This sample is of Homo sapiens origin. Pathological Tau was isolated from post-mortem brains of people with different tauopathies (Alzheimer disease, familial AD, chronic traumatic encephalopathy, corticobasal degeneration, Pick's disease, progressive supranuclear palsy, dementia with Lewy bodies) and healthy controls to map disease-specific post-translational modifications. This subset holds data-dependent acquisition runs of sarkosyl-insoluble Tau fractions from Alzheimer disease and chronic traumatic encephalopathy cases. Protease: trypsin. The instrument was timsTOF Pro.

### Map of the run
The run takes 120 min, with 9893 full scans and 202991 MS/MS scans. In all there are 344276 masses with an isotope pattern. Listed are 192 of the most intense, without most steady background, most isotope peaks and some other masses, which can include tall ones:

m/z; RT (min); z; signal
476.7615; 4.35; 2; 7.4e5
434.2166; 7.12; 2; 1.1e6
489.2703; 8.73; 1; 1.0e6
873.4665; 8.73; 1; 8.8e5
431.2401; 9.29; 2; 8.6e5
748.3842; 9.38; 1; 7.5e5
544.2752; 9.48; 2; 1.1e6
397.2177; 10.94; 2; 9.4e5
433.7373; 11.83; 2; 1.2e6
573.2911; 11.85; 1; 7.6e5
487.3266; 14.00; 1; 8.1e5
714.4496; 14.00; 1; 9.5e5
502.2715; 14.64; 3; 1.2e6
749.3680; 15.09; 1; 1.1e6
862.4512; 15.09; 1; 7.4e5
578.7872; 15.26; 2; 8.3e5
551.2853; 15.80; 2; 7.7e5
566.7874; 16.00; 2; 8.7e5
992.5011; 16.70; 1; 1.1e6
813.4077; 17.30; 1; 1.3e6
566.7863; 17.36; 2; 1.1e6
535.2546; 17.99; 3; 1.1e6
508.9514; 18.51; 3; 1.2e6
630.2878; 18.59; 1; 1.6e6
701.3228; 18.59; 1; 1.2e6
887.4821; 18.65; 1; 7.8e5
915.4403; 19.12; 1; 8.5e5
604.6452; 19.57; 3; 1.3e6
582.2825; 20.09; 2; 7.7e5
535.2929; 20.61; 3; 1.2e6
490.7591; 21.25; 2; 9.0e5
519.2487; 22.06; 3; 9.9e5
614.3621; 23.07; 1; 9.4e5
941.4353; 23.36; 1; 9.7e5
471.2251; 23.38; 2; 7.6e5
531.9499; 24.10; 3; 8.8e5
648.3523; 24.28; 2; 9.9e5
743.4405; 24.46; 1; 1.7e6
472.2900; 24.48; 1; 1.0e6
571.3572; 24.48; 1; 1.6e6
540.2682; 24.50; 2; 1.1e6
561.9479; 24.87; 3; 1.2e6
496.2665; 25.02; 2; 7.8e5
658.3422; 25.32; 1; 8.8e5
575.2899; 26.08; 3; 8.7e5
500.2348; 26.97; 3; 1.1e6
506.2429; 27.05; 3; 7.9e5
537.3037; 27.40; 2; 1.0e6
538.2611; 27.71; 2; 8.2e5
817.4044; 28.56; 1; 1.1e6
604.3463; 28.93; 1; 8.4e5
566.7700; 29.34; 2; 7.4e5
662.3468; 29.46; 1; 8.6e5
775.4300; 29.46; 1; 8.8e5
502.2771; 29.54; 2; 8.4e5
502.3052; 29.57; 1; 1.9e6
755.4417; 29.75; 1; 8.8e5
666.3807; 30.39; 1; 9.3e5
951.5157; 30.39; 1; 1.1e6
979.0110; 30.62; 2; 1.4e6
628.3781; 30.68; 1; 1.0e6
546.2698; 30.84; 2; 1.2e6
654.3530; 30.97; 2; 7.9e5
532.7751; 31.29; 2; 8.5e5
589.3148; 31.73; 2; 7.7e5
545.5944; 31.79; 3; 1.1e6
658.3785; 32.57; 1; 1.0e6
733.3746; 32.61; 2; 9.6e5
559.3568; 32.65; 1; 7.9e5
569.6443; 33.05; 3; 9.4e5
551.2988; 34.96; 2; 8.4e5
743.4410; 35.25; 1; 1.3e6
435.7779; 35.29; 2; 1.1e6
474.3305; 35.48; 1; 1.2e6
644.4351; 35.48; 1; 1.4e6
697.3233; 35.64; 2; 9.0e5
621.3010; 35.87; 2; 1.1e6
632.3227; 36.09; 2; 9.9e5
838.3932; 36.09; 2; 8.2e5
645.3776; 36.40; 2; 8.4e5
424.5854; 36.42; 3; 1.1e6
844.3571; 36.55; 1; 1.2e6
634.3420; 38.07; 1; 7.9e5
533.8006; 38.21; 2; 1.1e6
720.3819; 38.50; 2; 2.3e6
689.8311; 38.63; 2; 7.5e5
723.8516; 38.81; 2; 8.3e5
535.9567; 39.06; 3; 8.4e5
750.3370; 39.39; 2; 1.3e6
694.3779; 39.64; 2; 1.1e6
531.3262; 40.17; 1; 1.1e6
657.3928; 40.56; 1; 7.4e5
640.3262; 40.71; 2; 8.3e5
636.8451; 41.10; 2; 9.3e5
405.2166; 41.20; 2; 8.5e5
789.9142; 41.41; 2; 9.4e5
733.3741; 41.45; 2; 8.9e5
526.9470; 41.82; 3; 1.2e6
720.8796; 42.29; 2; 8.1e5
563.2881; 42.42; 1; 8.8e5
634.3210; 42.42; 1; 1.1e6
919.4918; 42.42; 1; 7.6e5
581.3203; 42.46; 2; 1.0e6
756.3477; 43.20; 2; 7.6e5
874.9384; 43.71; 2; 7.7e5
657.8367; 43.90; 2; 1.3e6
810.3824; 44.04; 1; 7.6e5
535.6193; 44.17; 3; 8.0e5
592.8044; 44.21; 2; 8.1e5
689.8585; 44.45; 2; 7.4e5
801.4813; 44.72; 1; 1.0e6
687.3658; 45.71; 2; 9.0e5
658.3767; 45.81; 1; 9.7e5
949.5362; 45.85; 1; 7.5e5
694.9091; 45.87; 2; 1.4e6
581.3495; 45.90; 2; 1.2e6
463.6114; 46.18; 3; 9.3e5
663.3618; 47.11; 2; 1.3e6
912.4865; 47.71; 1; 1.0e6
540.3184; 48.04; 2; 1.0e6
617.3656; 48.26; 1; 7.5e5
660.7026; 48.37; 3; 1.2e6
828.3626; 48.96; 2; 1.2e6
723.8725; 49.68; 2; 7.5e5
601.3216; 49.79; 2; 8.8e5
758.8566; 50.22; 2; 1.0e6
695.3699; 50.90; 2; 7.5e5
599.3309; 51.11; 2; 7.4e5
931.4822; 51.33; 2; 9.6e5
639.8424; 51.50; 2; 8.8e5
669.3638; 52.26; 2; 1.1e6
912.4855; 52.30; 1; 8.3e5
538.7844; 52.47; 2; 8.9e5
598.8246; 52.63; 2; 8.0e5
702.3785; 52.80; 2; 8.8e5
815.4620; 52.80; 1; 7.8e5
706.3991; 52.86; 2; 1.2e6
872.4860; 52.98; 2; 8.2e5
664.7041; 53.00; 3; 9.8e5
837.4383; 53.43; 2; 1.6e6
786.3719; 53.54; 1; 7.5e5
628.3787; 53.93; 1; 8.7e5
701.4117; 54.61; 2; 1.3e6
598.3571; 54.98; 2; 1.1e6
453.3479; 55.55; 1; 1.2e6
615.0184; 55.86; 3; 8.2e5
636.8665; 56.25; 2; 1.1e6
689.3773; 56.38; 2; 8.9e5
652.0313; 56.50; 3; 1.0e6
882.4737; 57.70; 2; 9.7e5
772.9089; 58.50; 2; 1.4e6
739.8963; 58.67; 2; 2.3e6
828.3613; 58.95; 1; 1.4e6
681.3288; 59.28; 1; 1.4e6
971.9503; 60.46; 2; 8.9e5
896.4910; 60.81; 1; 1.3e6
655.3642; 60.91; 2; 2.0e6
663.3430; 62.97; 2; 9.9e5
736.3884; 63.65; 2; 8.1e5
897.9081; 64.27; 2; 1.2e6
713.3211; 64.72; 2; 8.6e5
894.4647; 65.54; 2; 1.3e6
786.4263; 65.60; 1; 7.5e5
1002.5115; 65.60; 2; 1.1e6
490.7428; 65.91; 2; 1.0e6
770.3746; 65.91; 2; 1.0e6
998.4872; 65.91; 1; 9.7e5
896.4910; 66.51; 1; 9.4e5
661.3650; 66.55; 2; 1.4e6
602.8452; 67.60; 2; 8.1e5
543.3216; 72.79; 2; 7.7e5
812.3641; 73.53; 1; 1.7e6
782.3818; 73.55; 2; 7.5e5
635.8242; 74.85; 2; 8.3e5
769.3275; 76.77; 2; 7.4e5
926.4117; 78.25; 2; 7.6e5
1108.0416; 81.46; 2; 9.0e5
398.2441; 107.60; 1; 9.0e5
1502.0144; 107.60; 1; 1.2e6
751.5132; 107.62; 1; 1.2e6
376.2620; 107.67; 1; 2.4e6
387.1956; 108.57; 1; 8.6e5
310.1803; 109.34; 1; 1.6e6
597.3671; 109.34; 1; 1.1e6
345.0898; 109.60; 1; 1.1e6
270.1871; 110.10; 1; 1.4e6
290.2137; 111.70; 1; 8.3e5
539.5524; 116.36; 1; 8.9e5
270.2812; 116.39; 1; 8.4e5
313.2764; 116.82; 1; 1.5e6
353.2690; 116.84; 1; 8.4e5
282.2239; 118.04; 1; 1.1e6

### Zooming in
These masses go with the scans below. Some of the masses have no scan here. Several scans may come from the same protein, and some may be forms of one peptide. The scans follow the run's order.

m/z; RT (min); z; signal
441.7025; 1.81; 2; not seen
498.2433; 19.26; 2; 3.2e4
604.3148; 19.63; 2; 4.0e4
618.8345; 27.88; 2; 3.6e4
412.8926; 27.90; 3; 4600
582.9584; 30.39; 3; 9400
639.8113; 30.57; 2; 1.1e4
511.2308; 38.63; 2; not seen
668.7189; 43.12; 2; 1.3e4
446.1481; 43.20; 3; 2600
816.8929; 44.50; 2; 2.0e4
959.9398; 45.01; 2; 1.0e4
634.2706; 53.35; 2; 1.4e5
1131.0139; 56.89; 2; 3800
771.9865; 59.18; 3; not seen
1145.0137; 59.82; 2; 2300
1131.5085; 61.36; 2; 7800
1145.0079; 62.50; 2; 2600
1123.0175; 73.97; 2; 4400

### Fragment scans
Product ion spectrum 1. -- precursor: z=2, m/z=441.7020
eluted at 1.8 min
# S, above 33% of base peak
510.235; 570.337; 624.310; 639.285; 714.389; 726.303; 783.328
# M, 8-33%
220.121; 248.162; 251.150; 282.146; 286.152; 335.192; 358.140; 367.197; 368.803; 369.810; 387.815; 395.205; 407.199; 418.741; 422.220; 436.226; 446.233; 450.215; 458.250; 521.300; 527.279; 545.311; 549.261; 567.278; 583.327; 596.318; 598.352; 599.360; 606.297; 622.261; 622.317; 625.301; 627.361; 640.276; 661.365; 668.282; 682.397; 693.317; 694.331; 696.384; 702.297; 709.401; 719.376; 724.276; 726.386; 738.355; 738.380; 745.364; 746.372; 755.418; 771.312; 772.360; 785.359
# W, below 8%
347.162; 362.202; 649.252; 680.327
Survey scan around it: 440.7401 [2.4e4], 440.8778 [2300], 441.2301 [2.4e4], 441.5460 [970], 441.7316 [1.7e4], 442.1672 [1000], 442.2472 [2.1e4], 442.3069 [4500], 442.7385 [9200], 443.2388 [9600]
Peak labels:
ion	m/z
y3 +YGR	395.205
y4 +D	510.235
y5 +E	639.285
y6 +S	726.303
y7 +G	783.328
Top hit: VGSEDYGR
Conf.: secure, 99%
Source protein: Spectrin alpha chain, non-erythrocytic 1 (SPTAN1, Q13813)

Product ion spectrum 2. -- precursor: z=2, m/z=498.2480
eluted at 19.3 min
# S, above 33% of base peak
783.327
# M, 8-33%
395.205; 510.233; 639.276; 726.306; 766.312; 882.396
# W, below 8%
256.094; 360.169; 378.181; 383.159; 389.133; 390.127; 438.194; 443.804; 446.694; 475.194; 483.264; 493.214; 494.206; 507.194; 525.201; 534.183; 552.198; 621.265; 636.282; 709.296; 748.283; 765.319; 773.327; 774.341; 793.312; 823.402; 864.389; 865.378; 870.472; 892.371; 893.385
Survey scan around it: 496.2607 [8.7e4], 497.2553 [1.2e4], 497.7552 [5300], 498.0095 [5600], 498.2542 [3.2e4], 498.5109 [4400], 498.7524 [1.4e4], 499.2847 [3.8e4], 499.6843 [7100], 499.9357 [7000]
Against scan 1, this peptide measures about 113.09 Da heavier. Recurring here: that scan's y3, y4, y5, y6 and y7.
Peak labels:
ion	m/z
y3 +YGR	395.205
y4 +D	510.233
y5 +E	639.276
y6 +S	726.306
y7 +G	783.327
y8 +V	882.396
y3-NH3	378.181
y5-H2O	621.265
y7-H2O	765.319
y7-H2O++	383.159
y8-H2O	864.389
y8-NH3	865.378
internal GSED	389.133
Top hit: LVGSEDYGR
Conf.: secure, 99%
Source protein: Spectrin alpha chain, non-erythrocytic 1 (SPTAN1, Q13813)

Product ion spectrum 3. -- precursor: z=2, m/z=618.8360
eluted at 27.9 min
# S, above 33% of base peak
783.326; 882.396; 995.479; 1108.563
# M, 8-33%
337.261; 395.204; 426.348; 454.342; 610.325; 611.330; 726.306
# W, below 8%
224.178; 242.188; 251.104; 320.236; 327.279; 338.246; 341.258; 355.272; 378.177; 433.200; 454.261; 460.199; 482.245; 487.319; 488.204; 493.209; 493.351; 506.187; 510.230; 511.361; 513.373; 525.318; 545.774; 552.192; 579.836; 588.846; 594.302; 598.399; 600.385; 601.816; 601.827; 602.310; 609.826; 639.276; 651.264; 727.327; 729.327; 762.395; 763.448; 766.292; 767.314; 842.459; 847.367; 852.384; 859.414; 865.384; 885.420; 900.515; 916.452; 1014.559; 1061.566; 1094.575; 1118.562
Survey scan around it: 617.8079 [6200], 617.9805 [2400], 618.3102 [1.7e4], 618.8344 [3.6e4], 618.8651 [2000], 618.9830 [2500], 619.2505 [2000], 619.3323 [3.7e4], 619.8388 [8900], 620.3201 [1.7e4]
Against scan 2, the neutral mass is about 241.18 Da heavier. Recurring here: that scan's y3, y4, y5, y6, y7 and y8.
Peak labels:
ion	m/z
y3 +YGR	395.204
y4 +D	510.230
y5 +E	639.276
y6 +S	726.306
y7 +G	783.326
y8 +V	882.396
y9 +L	995.479
y10 +L	1108.563
b2 +KL	242.188
b3 +L	355.272
b4 +V	454.342
b5 +G	511.361
b6 +S	598.399
b8 +ED	842.459
y3-NH3	378.177
y4-NH3	493.209
y7-NH3	766.292
y10-H2O++	545.774
b2-H2O	224.178
b3-H2O	337.261
b3-NH3	338.246
b5-H2O	493.351
a3	327.279
prec-H2O++	609.826
prec-NH3++	610.325
Top hit: KLLVGSEDYGR
Conf.: secure, 99%
Source protein: Spectrin alpha chain, non-erythrocytic 1 (SPTAN1, Q13813)

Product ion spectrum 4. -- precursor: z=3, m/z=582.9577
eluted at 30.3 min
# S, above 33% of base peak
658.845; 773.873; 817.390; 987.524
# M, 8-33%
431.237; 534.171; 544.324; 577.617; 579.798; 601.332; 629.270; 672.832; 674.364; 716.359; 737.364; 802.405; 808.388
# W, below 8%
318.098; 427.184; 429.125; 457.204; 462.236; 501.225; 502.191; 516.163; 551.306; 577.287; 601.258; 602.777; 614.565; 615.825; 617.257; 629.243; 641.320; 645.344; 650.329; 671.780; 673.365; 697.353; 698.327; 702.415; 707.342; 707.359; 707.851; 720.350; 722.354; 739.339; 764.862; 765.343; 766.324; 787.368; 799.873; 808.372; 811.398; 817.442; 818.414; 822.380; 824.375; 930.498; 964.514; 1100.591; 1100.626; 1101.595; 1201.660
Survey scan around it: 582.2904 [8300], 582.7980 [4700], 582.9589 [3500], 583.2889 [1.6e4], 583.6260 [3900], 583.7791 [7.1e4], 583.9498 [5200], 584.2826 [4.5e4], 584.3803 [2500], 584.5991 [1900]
Peak labels:
ion	m/z
y3 +QQR	431.237
y4 +I	544.324
y5 +E	673.365
y6 +E	802.405
y7 +K	930.498
y8 +G	987.524
y10 +TI	1201.660
y10++	601.332
y11++ +N[+0.9840]	658.845
y12++ +D	716.359
y13++ +D	773.873
y14++ +S	817.390
y11-NH3++	650.329
y12-H2O++	707.359
y12-NH3++	707.851
y13-H2O++	764.862
y14-H2O++	808.388
b6-H2O	629.243
Top hit: LSDDN[+0.9840]TIGKEEIQQR
Conf.: secure, 99%
Source protein: Spectrin alpha chain, non-erythrocytic 1 (SPTAN1, Q13813)

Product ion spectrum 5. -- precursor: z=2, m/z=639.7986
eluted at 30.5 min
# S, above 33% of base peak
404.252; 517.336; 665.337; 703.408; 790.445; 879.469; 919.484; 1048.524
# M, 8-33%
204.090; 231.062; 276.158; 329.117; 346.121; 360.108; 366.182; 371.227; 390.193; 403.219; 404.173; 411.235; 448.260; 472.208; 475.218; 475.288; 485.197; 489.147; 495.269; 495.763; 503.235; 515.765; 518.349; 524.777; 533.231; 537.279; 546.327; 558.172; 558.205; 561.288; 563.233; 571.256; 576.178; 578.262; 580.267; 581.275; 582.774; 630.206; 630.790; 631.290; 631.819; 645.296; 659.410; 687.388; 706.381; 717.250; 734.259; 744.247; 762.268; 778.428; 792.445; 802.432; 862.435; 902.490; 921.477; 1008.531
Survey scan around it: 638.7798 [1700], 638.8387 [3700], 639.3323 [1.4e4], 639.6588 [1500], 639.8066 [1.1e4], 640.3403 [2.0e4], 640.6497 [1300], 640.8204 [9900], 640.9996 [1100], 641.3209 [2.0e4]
Peak labels:
ion	m/z
y2 +EK	276.158
y3 +K	404.252
y4 +I	517.336
y5 +W	703.408
y6 +S	790.445
y7 +E	919.484
y8 +E	1048.524
y8++	524.777
b2 +DD	231.062
b3 +E	360.108
b4 +E	489.147
b5 +S	576.178
b6 +W	762.268
y8-H2O++	515.765
b5-H2O	558.172
b6-H2O	744.247
prec-H2O++	630.790
prec-NH3++	631.290
internal IKE	371.227
Top hit: DDEESWIKEK
Conf.: secure, 99%
Source protein: Spectrin alpha chain, non-erythrocytic 1 (SPTAN1, Q13813)

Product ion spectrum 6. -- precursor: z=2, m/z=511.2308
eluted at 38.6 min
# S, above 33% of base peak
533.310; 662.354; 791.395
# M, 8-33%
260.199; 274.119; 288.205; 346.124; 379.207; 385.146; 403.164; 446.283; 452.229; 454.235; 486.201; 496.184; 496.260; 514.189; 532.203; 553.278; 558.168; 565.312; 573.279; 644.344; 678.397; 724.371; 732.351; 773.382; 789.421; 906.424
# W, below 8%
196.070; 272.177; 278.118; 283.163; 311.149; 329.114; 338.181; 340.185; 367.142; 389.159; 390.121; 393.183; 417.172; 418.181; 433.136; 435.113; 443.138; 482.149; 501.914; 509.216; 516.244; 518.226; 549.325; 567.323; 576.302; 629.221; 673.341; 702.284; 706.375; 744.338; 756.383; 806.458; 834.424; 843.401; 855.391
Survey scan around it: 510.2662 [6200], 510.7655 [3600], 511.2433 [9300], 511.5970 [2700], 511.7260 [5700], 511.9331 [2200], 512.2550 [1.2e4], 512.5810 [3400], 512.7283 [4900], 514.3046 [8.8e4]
Against scan 5, this peptide measures about 257.14 Da lighter. Shifted by that mass: that scan's y4 to 260.199 (y2 here), y5 to 446.283 (y3 here), y6 to 533.310 (y4 here), y7 to 662.354 (y5 here), y8 to 791.395 (y6 here).
Peak labels:
ion	m/z
y2 +IK	260.199
y3 +W	446.283
y4 +S	533.310
y5 +E	662.354
y6 +E	791.395
y7 +D	906.424
y5-H2O	644.344
y6-H2O	773.382
b5-H2O	558.168
internal SW	274.119
internal EES	346.124
internal ESW	403.164
internal ESWI	516.244
internal EESW	532.203
Top hit: DDEESWIK
Conf.: secure, 99%
Source protein: Spectrin alpha chain, non-erythrocytic 1 (SPTAN1, Q13813)

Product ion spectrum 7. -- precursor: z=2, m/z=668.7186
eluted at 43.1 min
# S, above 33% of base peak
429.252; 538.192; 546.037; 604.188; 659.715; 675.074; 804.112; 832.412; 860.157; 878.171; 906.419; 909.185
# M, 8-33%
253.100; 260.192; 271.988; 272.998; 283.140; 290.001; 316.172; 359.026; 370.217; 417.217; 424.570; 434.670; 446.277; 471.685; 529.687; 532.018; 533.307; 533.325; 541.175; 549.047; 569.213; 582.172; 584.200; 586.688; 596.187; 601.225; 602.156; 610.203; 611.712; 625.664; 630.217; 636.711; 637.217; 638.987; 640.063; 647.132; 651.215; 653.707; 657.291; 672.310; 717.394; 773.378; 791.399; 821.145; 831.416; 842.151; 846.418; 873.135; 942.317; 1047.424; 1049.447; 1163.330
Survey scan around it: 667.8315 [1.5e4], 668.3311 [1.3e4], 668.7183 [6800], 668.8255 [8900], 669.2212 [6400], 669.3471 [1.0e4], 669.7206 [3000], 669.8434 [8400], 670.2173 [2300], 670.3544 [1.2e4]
Against scan 6, this peptide measures about 314.98 Da heavier. Shared peaks include that scan's y2, y3, y4, y6 and y7.
Peak labels:
ion	m/z
y2 +IK	260.192
y3 +W	446.277
y4 +S	533.307
y6 +EE	791.399
y7 +D	906.419
b4	546.037
b5 +E	675.074
b6 +E	804.112
y3-NH3	429.252
y6-H2O	773.378
b7-H2O	873.135
prec-CH4SO++	636.711
prec-H2O++	659.715
Top hit: DM[+15.9949]DDEESWIK + an iron(III) ion in place of three protons (+52.911 Da) (site open)
Conf.: probable, 90%
Source protein: Spectrin alpha chain, non-erythrocytic 1 (SPTAN1, Q13813)

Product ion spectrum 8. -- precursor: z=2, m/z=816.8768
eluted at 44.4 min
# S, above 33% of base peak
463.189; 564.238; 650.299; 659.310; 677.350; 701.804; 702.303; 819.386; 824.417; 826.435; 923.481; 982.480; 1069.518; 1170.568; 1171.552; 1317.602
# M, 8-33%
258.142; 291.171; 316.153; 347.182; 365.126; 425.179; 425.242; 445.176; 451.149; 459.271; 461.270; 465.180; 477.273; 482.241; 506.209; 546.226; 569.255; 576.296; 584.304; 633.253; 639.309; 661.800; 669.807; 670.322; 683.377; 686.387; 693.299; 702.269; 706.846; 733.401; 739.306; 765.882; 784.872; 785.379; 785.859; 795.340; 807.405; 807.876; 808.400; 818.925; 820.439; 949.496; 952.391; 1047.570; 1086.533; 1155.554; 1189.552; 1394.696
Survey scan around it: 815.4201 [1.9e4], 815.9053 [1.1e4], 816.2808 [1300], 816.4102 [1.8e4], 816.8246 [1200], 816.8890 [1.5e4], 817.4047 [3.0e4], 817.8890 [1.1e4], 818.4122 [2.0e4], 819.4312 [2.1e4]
Peak labels:
ion	m/z
y4	461.270
y6 +DT	677.350
y7 +F	824.417
y9 +SA	982.480
y10 +S	1069.518
y11 +T	1170.568
y12 +M[+15.9949]	1317.602
y12++	659.310
b3 +DSL	316.153
b4 +M[+15.9949]	463.189
b5 +T	564.238
y12-H2O++	650.299
y13-H2O++	706.846
b4-H2O	445.176
b5-H2O	546.226
b6-H2O	633.253
prec-H2O++	807.876
Top hit: DSLM[+15.9949]TSSAFDTSQVK
Conf.: secure, 99%
Source protein: Spectrin alpha chain, non-erythrocytic 1 (SPTAN1, Q13813)

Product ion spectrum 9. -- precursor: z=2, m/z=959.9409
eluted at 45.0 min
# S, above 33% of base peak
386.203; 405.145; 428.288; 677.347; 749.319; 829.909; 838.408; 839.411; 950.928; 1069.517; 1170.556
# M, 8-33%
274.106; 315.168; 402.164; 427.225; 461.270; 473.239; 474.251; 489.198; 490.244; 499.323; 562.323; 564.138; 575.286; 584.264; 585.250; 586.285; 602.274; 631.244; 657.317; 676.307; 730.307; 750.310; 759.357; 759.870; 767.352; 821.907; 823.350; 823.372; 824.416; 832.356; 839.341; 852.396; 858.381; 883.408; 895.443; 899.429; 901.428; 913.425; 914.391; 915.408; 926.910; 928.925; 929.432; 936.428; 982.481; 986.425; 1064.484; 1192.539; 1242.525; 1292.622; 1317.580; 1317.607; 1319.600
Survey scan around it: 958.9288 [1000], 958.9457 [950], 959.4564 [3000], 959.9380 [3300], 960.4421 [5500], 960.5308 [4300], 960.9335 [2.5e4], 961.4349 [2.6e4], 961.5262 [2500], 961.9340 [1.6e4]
Compared with scan 8, the neutral mass is about 286.13 Da heavier. The peaks in common include scan 8's y4, y6, y7, y9, y10, y11 and y12. Shifted by that mass: scan 8's b3 to 602.274 (b6 here), b4 to 749.319 (b7 here).
Peak labels:
ion	m/z
y4	461.270
y5 +T	562.323
y6 +D	677.347
y7 +F	824.416
y8 +A	895.443
y9 +S	982.481
y10 +S	1069.517
y11 +T	1170.556
y12 +M[+15.9949]	1317.607
y14++ +SL	759.357
y16++ +AD	852.396
b4	402.164
b5 +S	489.198
b6 +L	602.274
b7 +M[+15.9949]	749.319
b12	1242.525
b6-H2O	584.264
b6-NH3	585.250
b8-H2O	832.356
prec-H2O++	950.928
internal ADS	274.106
internal SQV	315.168
Top hit: SQADSLM[+15.9949]TSSAFDTSQVK
Conf.: secure, 99%
Source protein: Spectrin alpha chain, non-erythrocytic 1 (SPTAN1, Q13813)

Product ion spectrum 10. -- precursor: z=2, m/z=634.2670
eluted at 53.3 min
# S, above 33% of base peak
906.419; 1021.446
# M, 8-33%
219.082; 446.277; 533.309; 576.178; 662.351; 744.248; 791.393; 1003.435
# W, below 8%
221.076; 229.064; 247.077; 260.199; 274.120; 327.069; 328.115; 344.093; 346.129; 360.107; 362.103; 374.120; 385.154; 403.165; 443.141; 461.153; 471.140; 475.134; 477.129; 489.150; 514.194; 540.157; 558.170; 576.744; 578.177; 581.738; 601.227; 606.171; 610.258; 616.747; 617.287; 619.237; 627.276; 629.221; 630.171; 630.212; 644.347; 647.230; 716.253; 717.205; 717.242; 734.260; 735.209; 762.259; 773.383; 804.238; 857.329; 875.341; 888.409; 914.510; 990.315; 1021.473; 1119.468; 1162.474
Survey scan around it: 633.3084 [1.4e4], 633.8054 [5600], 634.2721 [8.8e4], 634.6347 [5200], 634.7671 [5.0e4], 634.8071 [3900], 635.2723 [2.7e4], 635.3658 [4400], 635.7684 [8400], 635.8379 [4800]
Against scan 6, the neutral mass is about 246.07 Da heavier. Recurring here: that scan's y2, y3, y4, y5, y6 and y7.
Peak labels:
ion	m/z
y2 +IK	260.199
y3 +W	446.277
y4 +S	533.309
y5 +E	662.351
y6 +E	791.393
y7 +D	906.419
y8 +D	1021.446
y9++ +M	576.744
b2 +DM	247.077
b3 +D	362.103
b4 +D	477.129
b5 +E	606.171
b6 +E	735.209
y5-H2O	644.347
y6-H2O	773.383
y7-H2O	888.409
y8-H2O	1003.435
b2-H2O	229.064
b3-H2O	344.093
b6-H2O	717.205
b7-H2O	804.238
b8-H2O	990.315
a2	219.082
a5	578.177
internal SW	274.120
internal DDE	360.107
internal DEE	374.120
internal ESW	403.165
internal DEES	461.153
internal DDEE	489.150
Top hit: DMDDEESWIK
Conf.: secure, 99%
Source protein: Spectrin alpha chain, non-erythrocytic 1 (SPTAN1, Q13813)

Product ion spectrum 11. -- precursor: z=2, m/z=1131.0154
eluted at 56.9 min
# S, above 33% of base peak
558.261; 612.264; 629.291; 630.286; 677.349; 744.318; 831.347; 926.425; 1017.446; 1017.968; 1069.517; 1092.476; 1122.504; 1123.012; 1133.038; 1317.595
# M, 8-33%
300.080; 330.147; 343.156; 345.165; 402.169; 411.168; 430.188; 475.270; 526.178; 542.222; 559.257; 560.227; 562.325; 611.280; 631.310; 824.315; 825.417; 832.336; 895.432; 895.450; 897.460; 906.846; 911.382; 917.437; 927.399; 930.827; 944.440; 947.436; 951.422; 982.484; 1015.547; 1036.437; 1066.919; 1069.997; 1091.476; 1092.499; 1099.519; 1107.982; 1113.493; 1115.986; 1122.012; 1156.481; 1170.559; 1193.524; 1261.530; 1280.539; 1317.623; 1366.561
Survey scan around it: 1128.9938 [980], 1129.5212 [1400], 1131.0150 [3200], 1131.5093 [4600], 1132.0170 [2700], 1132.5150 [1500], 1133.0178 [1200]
Against scan 9, this peptide measures about 342.15 Da heavier. Recurring here: that scan's y5, y6, y8, y9, y10, y11 and y12. Shifted by that mass: scan 9's b4 to 744.318 (b7 here), b5 to 831.347 (b8 here), b6 to 944.440 (b9 here), b7 to 1091.476 (b10 here).
Peak labels:
ion	m/z
y5	562.325
y6 +D	677.349
y8 +AF	895.450
y9 +S	982.484
y10 +S	1069.517
y11 +T	1170.559
y12 +M[+15.9949]	1317.595
b3 +DLN	343.156
b4 +S	430.188
b5 +Q	558.261
b6 +A	629.291
b7 +D	744.318
b8 +S	831.347
b9 +L	944.440
b10 +M[+15.9949]	1091.476
b13 +TSS	1366.561
y18-NH3++	951.422
b6-H2O	611.280
b6-NH3	612.264
b9-H2O	926.425
b9-NH3	927.399
b12-H2O	1261.530
prec-H2O++	1122.012
prec-NH3++	1122.504
prec-NH3++ 13C	1123.012
Top hit: DLNSQADSLM[+15.9949]TSSAFDTSQVK
Conf.: secure, 99%
Source protein: Spectrin alpha chain, non-erythrocytic 1 (SPTAN1, Q13813)

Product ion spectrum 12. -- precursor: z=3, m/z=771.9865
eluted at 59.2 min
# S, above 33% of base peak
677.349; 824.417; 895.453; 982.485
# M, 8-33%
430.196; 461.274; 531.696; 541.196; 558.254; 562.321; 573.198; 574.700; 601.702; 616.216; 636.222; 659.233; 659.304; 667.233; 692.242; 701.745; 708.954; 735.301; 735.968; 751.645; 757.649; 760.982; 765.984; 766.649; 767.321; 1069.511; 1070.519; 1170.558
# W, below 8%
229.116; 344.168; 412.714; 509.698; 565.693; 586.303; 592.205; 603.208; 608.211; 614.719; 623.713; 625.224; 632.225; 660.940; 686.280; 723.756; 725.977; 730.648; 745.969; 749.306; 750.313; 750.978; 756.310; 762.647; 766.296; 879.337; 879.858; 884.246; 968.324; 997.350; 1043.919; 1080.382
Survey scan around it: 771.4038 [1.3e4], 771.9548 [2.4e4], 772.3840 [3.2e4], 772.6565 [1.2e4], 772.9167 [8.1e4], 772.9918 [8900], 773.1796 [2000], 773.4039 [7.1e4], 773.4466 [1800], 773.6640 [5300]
Against scan 11, this peptide measures about 52.92 Da heavier. The peaks in common include scan 11's b4, b5, y5, y6, y8, y9, y10 and y11. Moved by the same mass: that scan's b9 to 997.350.
Peak labels:
ion	m/z
y4	461.274
y5 +T	562.321
y6 +D	677.349
y7 +F	824.417
y7++	412.714
y8 +A	895.453
y9 +S	982.485
y10 +S	1069.511
y11 +T	1170.558
y12++ +M[+15.9949]	659.304
b2 +DL	229.116
b4 +NS	430.196
b5 +Q	558.254
b9	997.350
b10-CH4SO	1080.382
prec-H2O+++	765.984
Top hit: DLNSQADSLM[+15.9949]TSSAFDTSQVK, carrying an iron(III) ion in place of three protons (+52.911 Da) at an undetermined site
Conf.: probable, 90%
Source protein: Spectrin alpha chain, non-erythrocytic 1 (SPTAN1, Q13813)

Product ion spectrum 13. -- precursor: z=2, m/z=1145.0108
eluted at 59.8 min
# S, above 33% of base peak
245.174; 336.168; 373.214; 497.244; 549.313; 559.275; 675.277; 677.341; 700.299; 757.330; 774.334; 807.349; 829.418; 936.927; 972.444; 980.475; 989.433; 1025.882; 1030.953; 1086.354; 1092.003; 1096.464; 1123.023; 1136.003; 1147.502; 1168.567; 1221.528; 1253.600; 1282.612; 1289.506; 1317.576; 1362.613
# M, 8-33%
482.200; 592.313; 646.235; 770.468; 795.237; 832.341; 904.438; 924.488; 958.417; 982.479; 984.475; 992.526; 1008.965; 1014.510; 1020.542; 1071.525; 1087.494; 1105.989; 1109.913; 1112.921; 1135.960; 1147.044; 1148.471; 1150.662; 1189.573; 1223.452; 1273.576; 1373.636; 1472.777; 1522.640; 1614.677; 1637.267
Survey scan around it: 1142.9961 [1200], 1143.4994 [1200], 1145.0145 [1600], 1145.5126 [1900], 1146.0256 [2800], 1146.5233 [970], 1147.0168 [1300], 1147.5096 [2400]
Peak labels:
ion	m/z
y6	677.341
y9 +SAF	982.479
y19++	1030.953
y20++ +L	1087.494
y12-CH4SO	1253.600
prec-H2O++	1136.003
Top hit: DLNS[+27.9949]QADSLM[+15.9949]TSSAFDTSQVK
Conf.: outside chance, 20%
Other possibilities: DLNSQADS[+27.9949]LM[+15.9949]TSSAFDTSQVK (outside chance, 15%); something unlisted (favoured, 65%)
These differ only in where the modification sits.
Source protein: Spectrin alpha chain, non-erythrocytic 1 (SPTAN1, Q13813), if the peptide is right

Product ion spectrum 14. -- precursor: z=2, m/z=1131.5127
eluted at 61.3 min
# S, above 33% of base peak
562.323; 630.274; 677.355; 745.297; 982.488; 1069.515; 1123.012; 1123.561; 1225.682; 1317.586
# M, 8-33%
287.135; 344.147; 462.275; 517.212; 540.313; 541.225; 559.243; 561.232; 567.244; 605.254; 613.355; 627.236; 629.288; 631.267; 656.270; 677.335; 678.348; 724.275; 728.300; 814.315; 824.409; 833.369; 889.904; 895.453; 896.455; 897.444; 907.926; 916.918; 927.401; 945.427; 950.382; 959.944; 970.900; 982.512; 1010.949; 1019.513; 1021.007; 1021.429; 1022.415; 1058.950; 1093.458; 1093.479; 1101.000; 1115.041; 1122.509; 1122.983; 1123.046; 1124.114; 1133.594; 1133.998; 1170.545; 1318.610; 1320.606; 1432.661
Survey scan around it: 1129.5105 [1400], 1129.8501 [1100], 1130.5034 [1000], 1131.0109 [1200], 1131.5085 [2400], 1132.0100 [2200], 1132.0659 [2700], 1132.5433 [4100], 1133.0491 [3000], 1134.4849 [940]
Against scan 11, this peptide measures about 0.99 Da heavier. The peaks in common include that scan's y5, y6, y8, y9, y10, y11 and y12. Moved by the same mass: scan 11's b3 to 344.147, b5 to 559.243, b6 to 630.274, b7 to 745.297, b9 to 945.427.
Peak labels:
ion	m/z
y5	562.323
y6 +D	677.355
y7 +F	824.409
y8 +A	895.453
y9 +S	982.488
y10 +S	1069.515
y11 +T	1170.545
y12 +M[+15.9949]	1317.586
y18++	959.944
b3 +DLN[+0.9840]	344.147
b5 +SQ	559.243
b6 +A	630.274
b7 +D	745.297
b9 +SL	945.427
y17-NH3++	907.926
b5-H2O	541.225
b8-H2O	814.315
b9-H2O	927.401
prec-H2O++	1122.509
prec-NH3++	1122.983
internal SQA	287.135
y8 13C	896.455
prec-H2O++ 13C	1123.012
Top hit: DLN[+0.9840]SQADSLM[+15.9949]TSSAFDTSQVK
Conf.: probable, 95%
Source protein: Spectrin alpha chain, non-erythrocytic 1 (SPTAN1, Q13813)

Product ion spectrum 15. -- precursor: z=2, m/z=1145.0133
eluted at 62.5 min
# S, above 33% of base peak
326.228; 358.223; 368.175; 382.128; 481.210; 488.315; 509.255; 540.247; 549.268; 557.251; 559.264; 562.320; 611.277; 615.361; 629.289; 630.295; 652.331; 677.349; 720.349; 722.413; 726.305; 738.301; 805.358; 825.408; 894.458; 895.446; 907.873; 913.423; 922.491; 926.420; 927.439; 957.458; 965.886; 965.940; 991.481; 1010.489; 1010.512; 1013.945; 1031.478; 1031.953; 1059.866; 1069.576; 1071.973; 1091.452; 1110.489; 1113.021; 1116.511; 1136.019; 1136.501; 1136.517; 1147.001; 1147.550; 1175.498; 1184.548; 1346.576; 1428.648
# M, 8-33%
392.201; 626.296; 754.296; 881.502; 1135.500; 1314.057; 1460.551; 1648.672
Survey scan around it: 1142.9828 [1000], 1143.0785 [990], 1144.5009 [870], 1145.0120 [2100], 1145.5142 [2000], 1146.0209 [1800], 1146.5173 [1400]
Peak labels:
ion	m/z
y5	562.320
y6 +D	677.349
y8 +AF	895.446
y9 +S[+27.9949]	1010.489
y10++ +S	549.268
b6	629.289
b10	1091.452
b5-H2O	540.247
b6-H2O	611.277
b7-H2O	726.305
b9-H2O	926.420
b11-NH3	1175.498
prec-CH4SO++	1113.021
prec-H2O++	1136.019
prec-NH3++	1136.501
prec-H2O++ 13C	1136.517
Top hit: DLNSQADSLM[+15.9949]TSS[+27.9949]AFDTSQVK
Conf.: outside chance, 35%
Other possibilities: something unlisted (favoured, 65%)
Source protein: Spectrin alpha chain, non-erythrocytic 1 (SPTAN1, Q13813), if the peptide is right

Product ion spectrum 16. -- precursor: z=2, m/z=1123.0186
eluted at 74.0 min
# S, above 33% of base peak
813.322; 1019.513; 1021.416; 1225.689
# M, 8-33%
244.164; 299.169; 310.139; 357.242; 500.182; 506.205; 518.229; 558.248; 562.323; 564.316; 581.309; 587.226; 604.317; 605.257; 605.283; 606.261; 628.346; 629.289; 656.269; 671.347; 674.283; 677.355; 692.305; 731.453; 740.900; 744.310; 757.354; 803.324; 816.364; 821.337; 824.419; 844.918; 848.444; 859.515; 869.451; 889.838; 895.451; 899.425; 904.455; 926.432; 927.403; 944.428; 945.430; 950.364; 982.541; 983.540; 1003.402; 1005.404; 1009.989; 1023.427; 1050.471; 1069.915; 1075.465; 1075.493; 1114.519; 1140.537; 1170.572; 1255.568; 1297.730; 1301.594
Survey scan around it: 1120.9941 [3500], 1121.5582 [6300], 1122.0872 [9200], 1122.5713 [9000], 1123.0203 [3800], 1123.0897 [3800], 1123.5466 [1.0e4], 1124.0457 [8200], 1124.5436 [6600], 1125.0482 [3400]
Against scan 11, the neutral mass is about 15.99 Da lighter. Shared peaks include that scan's b5, b6, b7, b9, y5, y6, y8 and y11. Moved by the same mass: scan 11's b10 to 1075.465, y12 to 1301.594.
Peak labels:
ion	m/z
y5	562.323
y6 +D	677.355
y7 +F	824.419
y8 +A	895.451
y11 +TSS	1170.572
y12 +M	1301.594
b5	558.248
b6 +A	629.289
b7 +D	744.310
b9 +SL	944.428
b10 +M	1075.465
y17-H2O++	899.425
b8-H2O	813.322
b9-H2O	926.432
b9-NH3	927.403
prec-NH3++	1114.519
Top hit: DLNSQADSLMTSSAFDTSQVK
Conf.: probable, 90%
Source protein: Spectrin alpha chain, non-erythrocytic 1 (SPTAN1, Q13813)

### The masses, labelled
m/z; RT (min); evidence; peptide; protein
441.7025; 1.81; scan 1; VGSEDYGR; SPTAN1
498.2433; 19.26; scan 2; LVGSEDYGR; SPTAN1
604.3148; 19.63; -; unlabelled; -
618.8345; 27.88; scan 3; KLLVGSEDYGR; SPTAN1
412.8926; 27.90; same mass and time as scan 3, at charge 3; KLLVGSEDYGR; SPTAN1
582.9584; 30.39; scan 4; LSDDN[+0.9840]TIGKEEIQQR; SPTAN1
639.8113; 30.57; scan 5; DDEESWIKEK; SPTAN1
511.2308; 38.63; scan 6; DDEESWIK; SPTAN1
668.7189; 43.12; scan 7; DM[+15.9949]DDEESWIK with an iron(III) ion in place of three protons (+52.911 Da) (unlocalised); SPTAN1
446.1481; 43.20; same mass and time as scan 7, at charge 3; DM[+15.9949]DDEESWIK, carrying an iron(III) ion in place of three protons (+52.911 Da) at an undetermined site; SPTAN1
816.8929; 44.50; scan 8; DSLM[+15.9949]TSSAFDTSQVK; SPTAN1
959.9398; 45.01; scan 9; SQADSLM[+15.9949]TSSAFDTSQVK; SPTAN1
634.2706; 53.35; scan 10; DMDDEESWIK; SPTAN1
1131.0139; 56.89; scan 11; DLNSQADSLM[+15.9949]TSSAFDTSQVK; SPTAN1
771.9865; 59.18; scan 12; DLNSQADSLM[+15.9949]TSSAFDTSQVK + an iron(III) ion in place of three protons (+52.911 Da) (site open); SPTAN1
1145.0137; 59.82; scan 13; DLNS[+27.9949]QADSLM[+15.9949]TSSAFDTSQVK (only a guess); SPTAN1, if the peptide is right
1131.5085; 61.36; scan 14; DLN[+0.9840]SQADSLM[+15.9949]TSSAFDTSQVK; SPTAN1
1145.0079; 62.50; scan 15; DLNSQADSLM[+15.9949]TSS[+27.9949]AFDTSQVK (only a guess); SPTAN1, if the peptide is right
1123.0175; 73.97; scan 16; DLNSQADSLMTSSAFDTSQVK; SPTAN1

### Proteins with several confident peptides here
- Scans 1, 2, 3, 4, 5, 6, 7, 8, 9, 10, 11, 12, 14 and 16: 10 peptides of Spectrin alpha chain, non-erythrocytic 1 (SPTAN1, Q13813). These scans cover residues 1716-1736, 1772-1794 and 1830-1844 of its 2472 residues. Scans 13 and 15 may belong here too.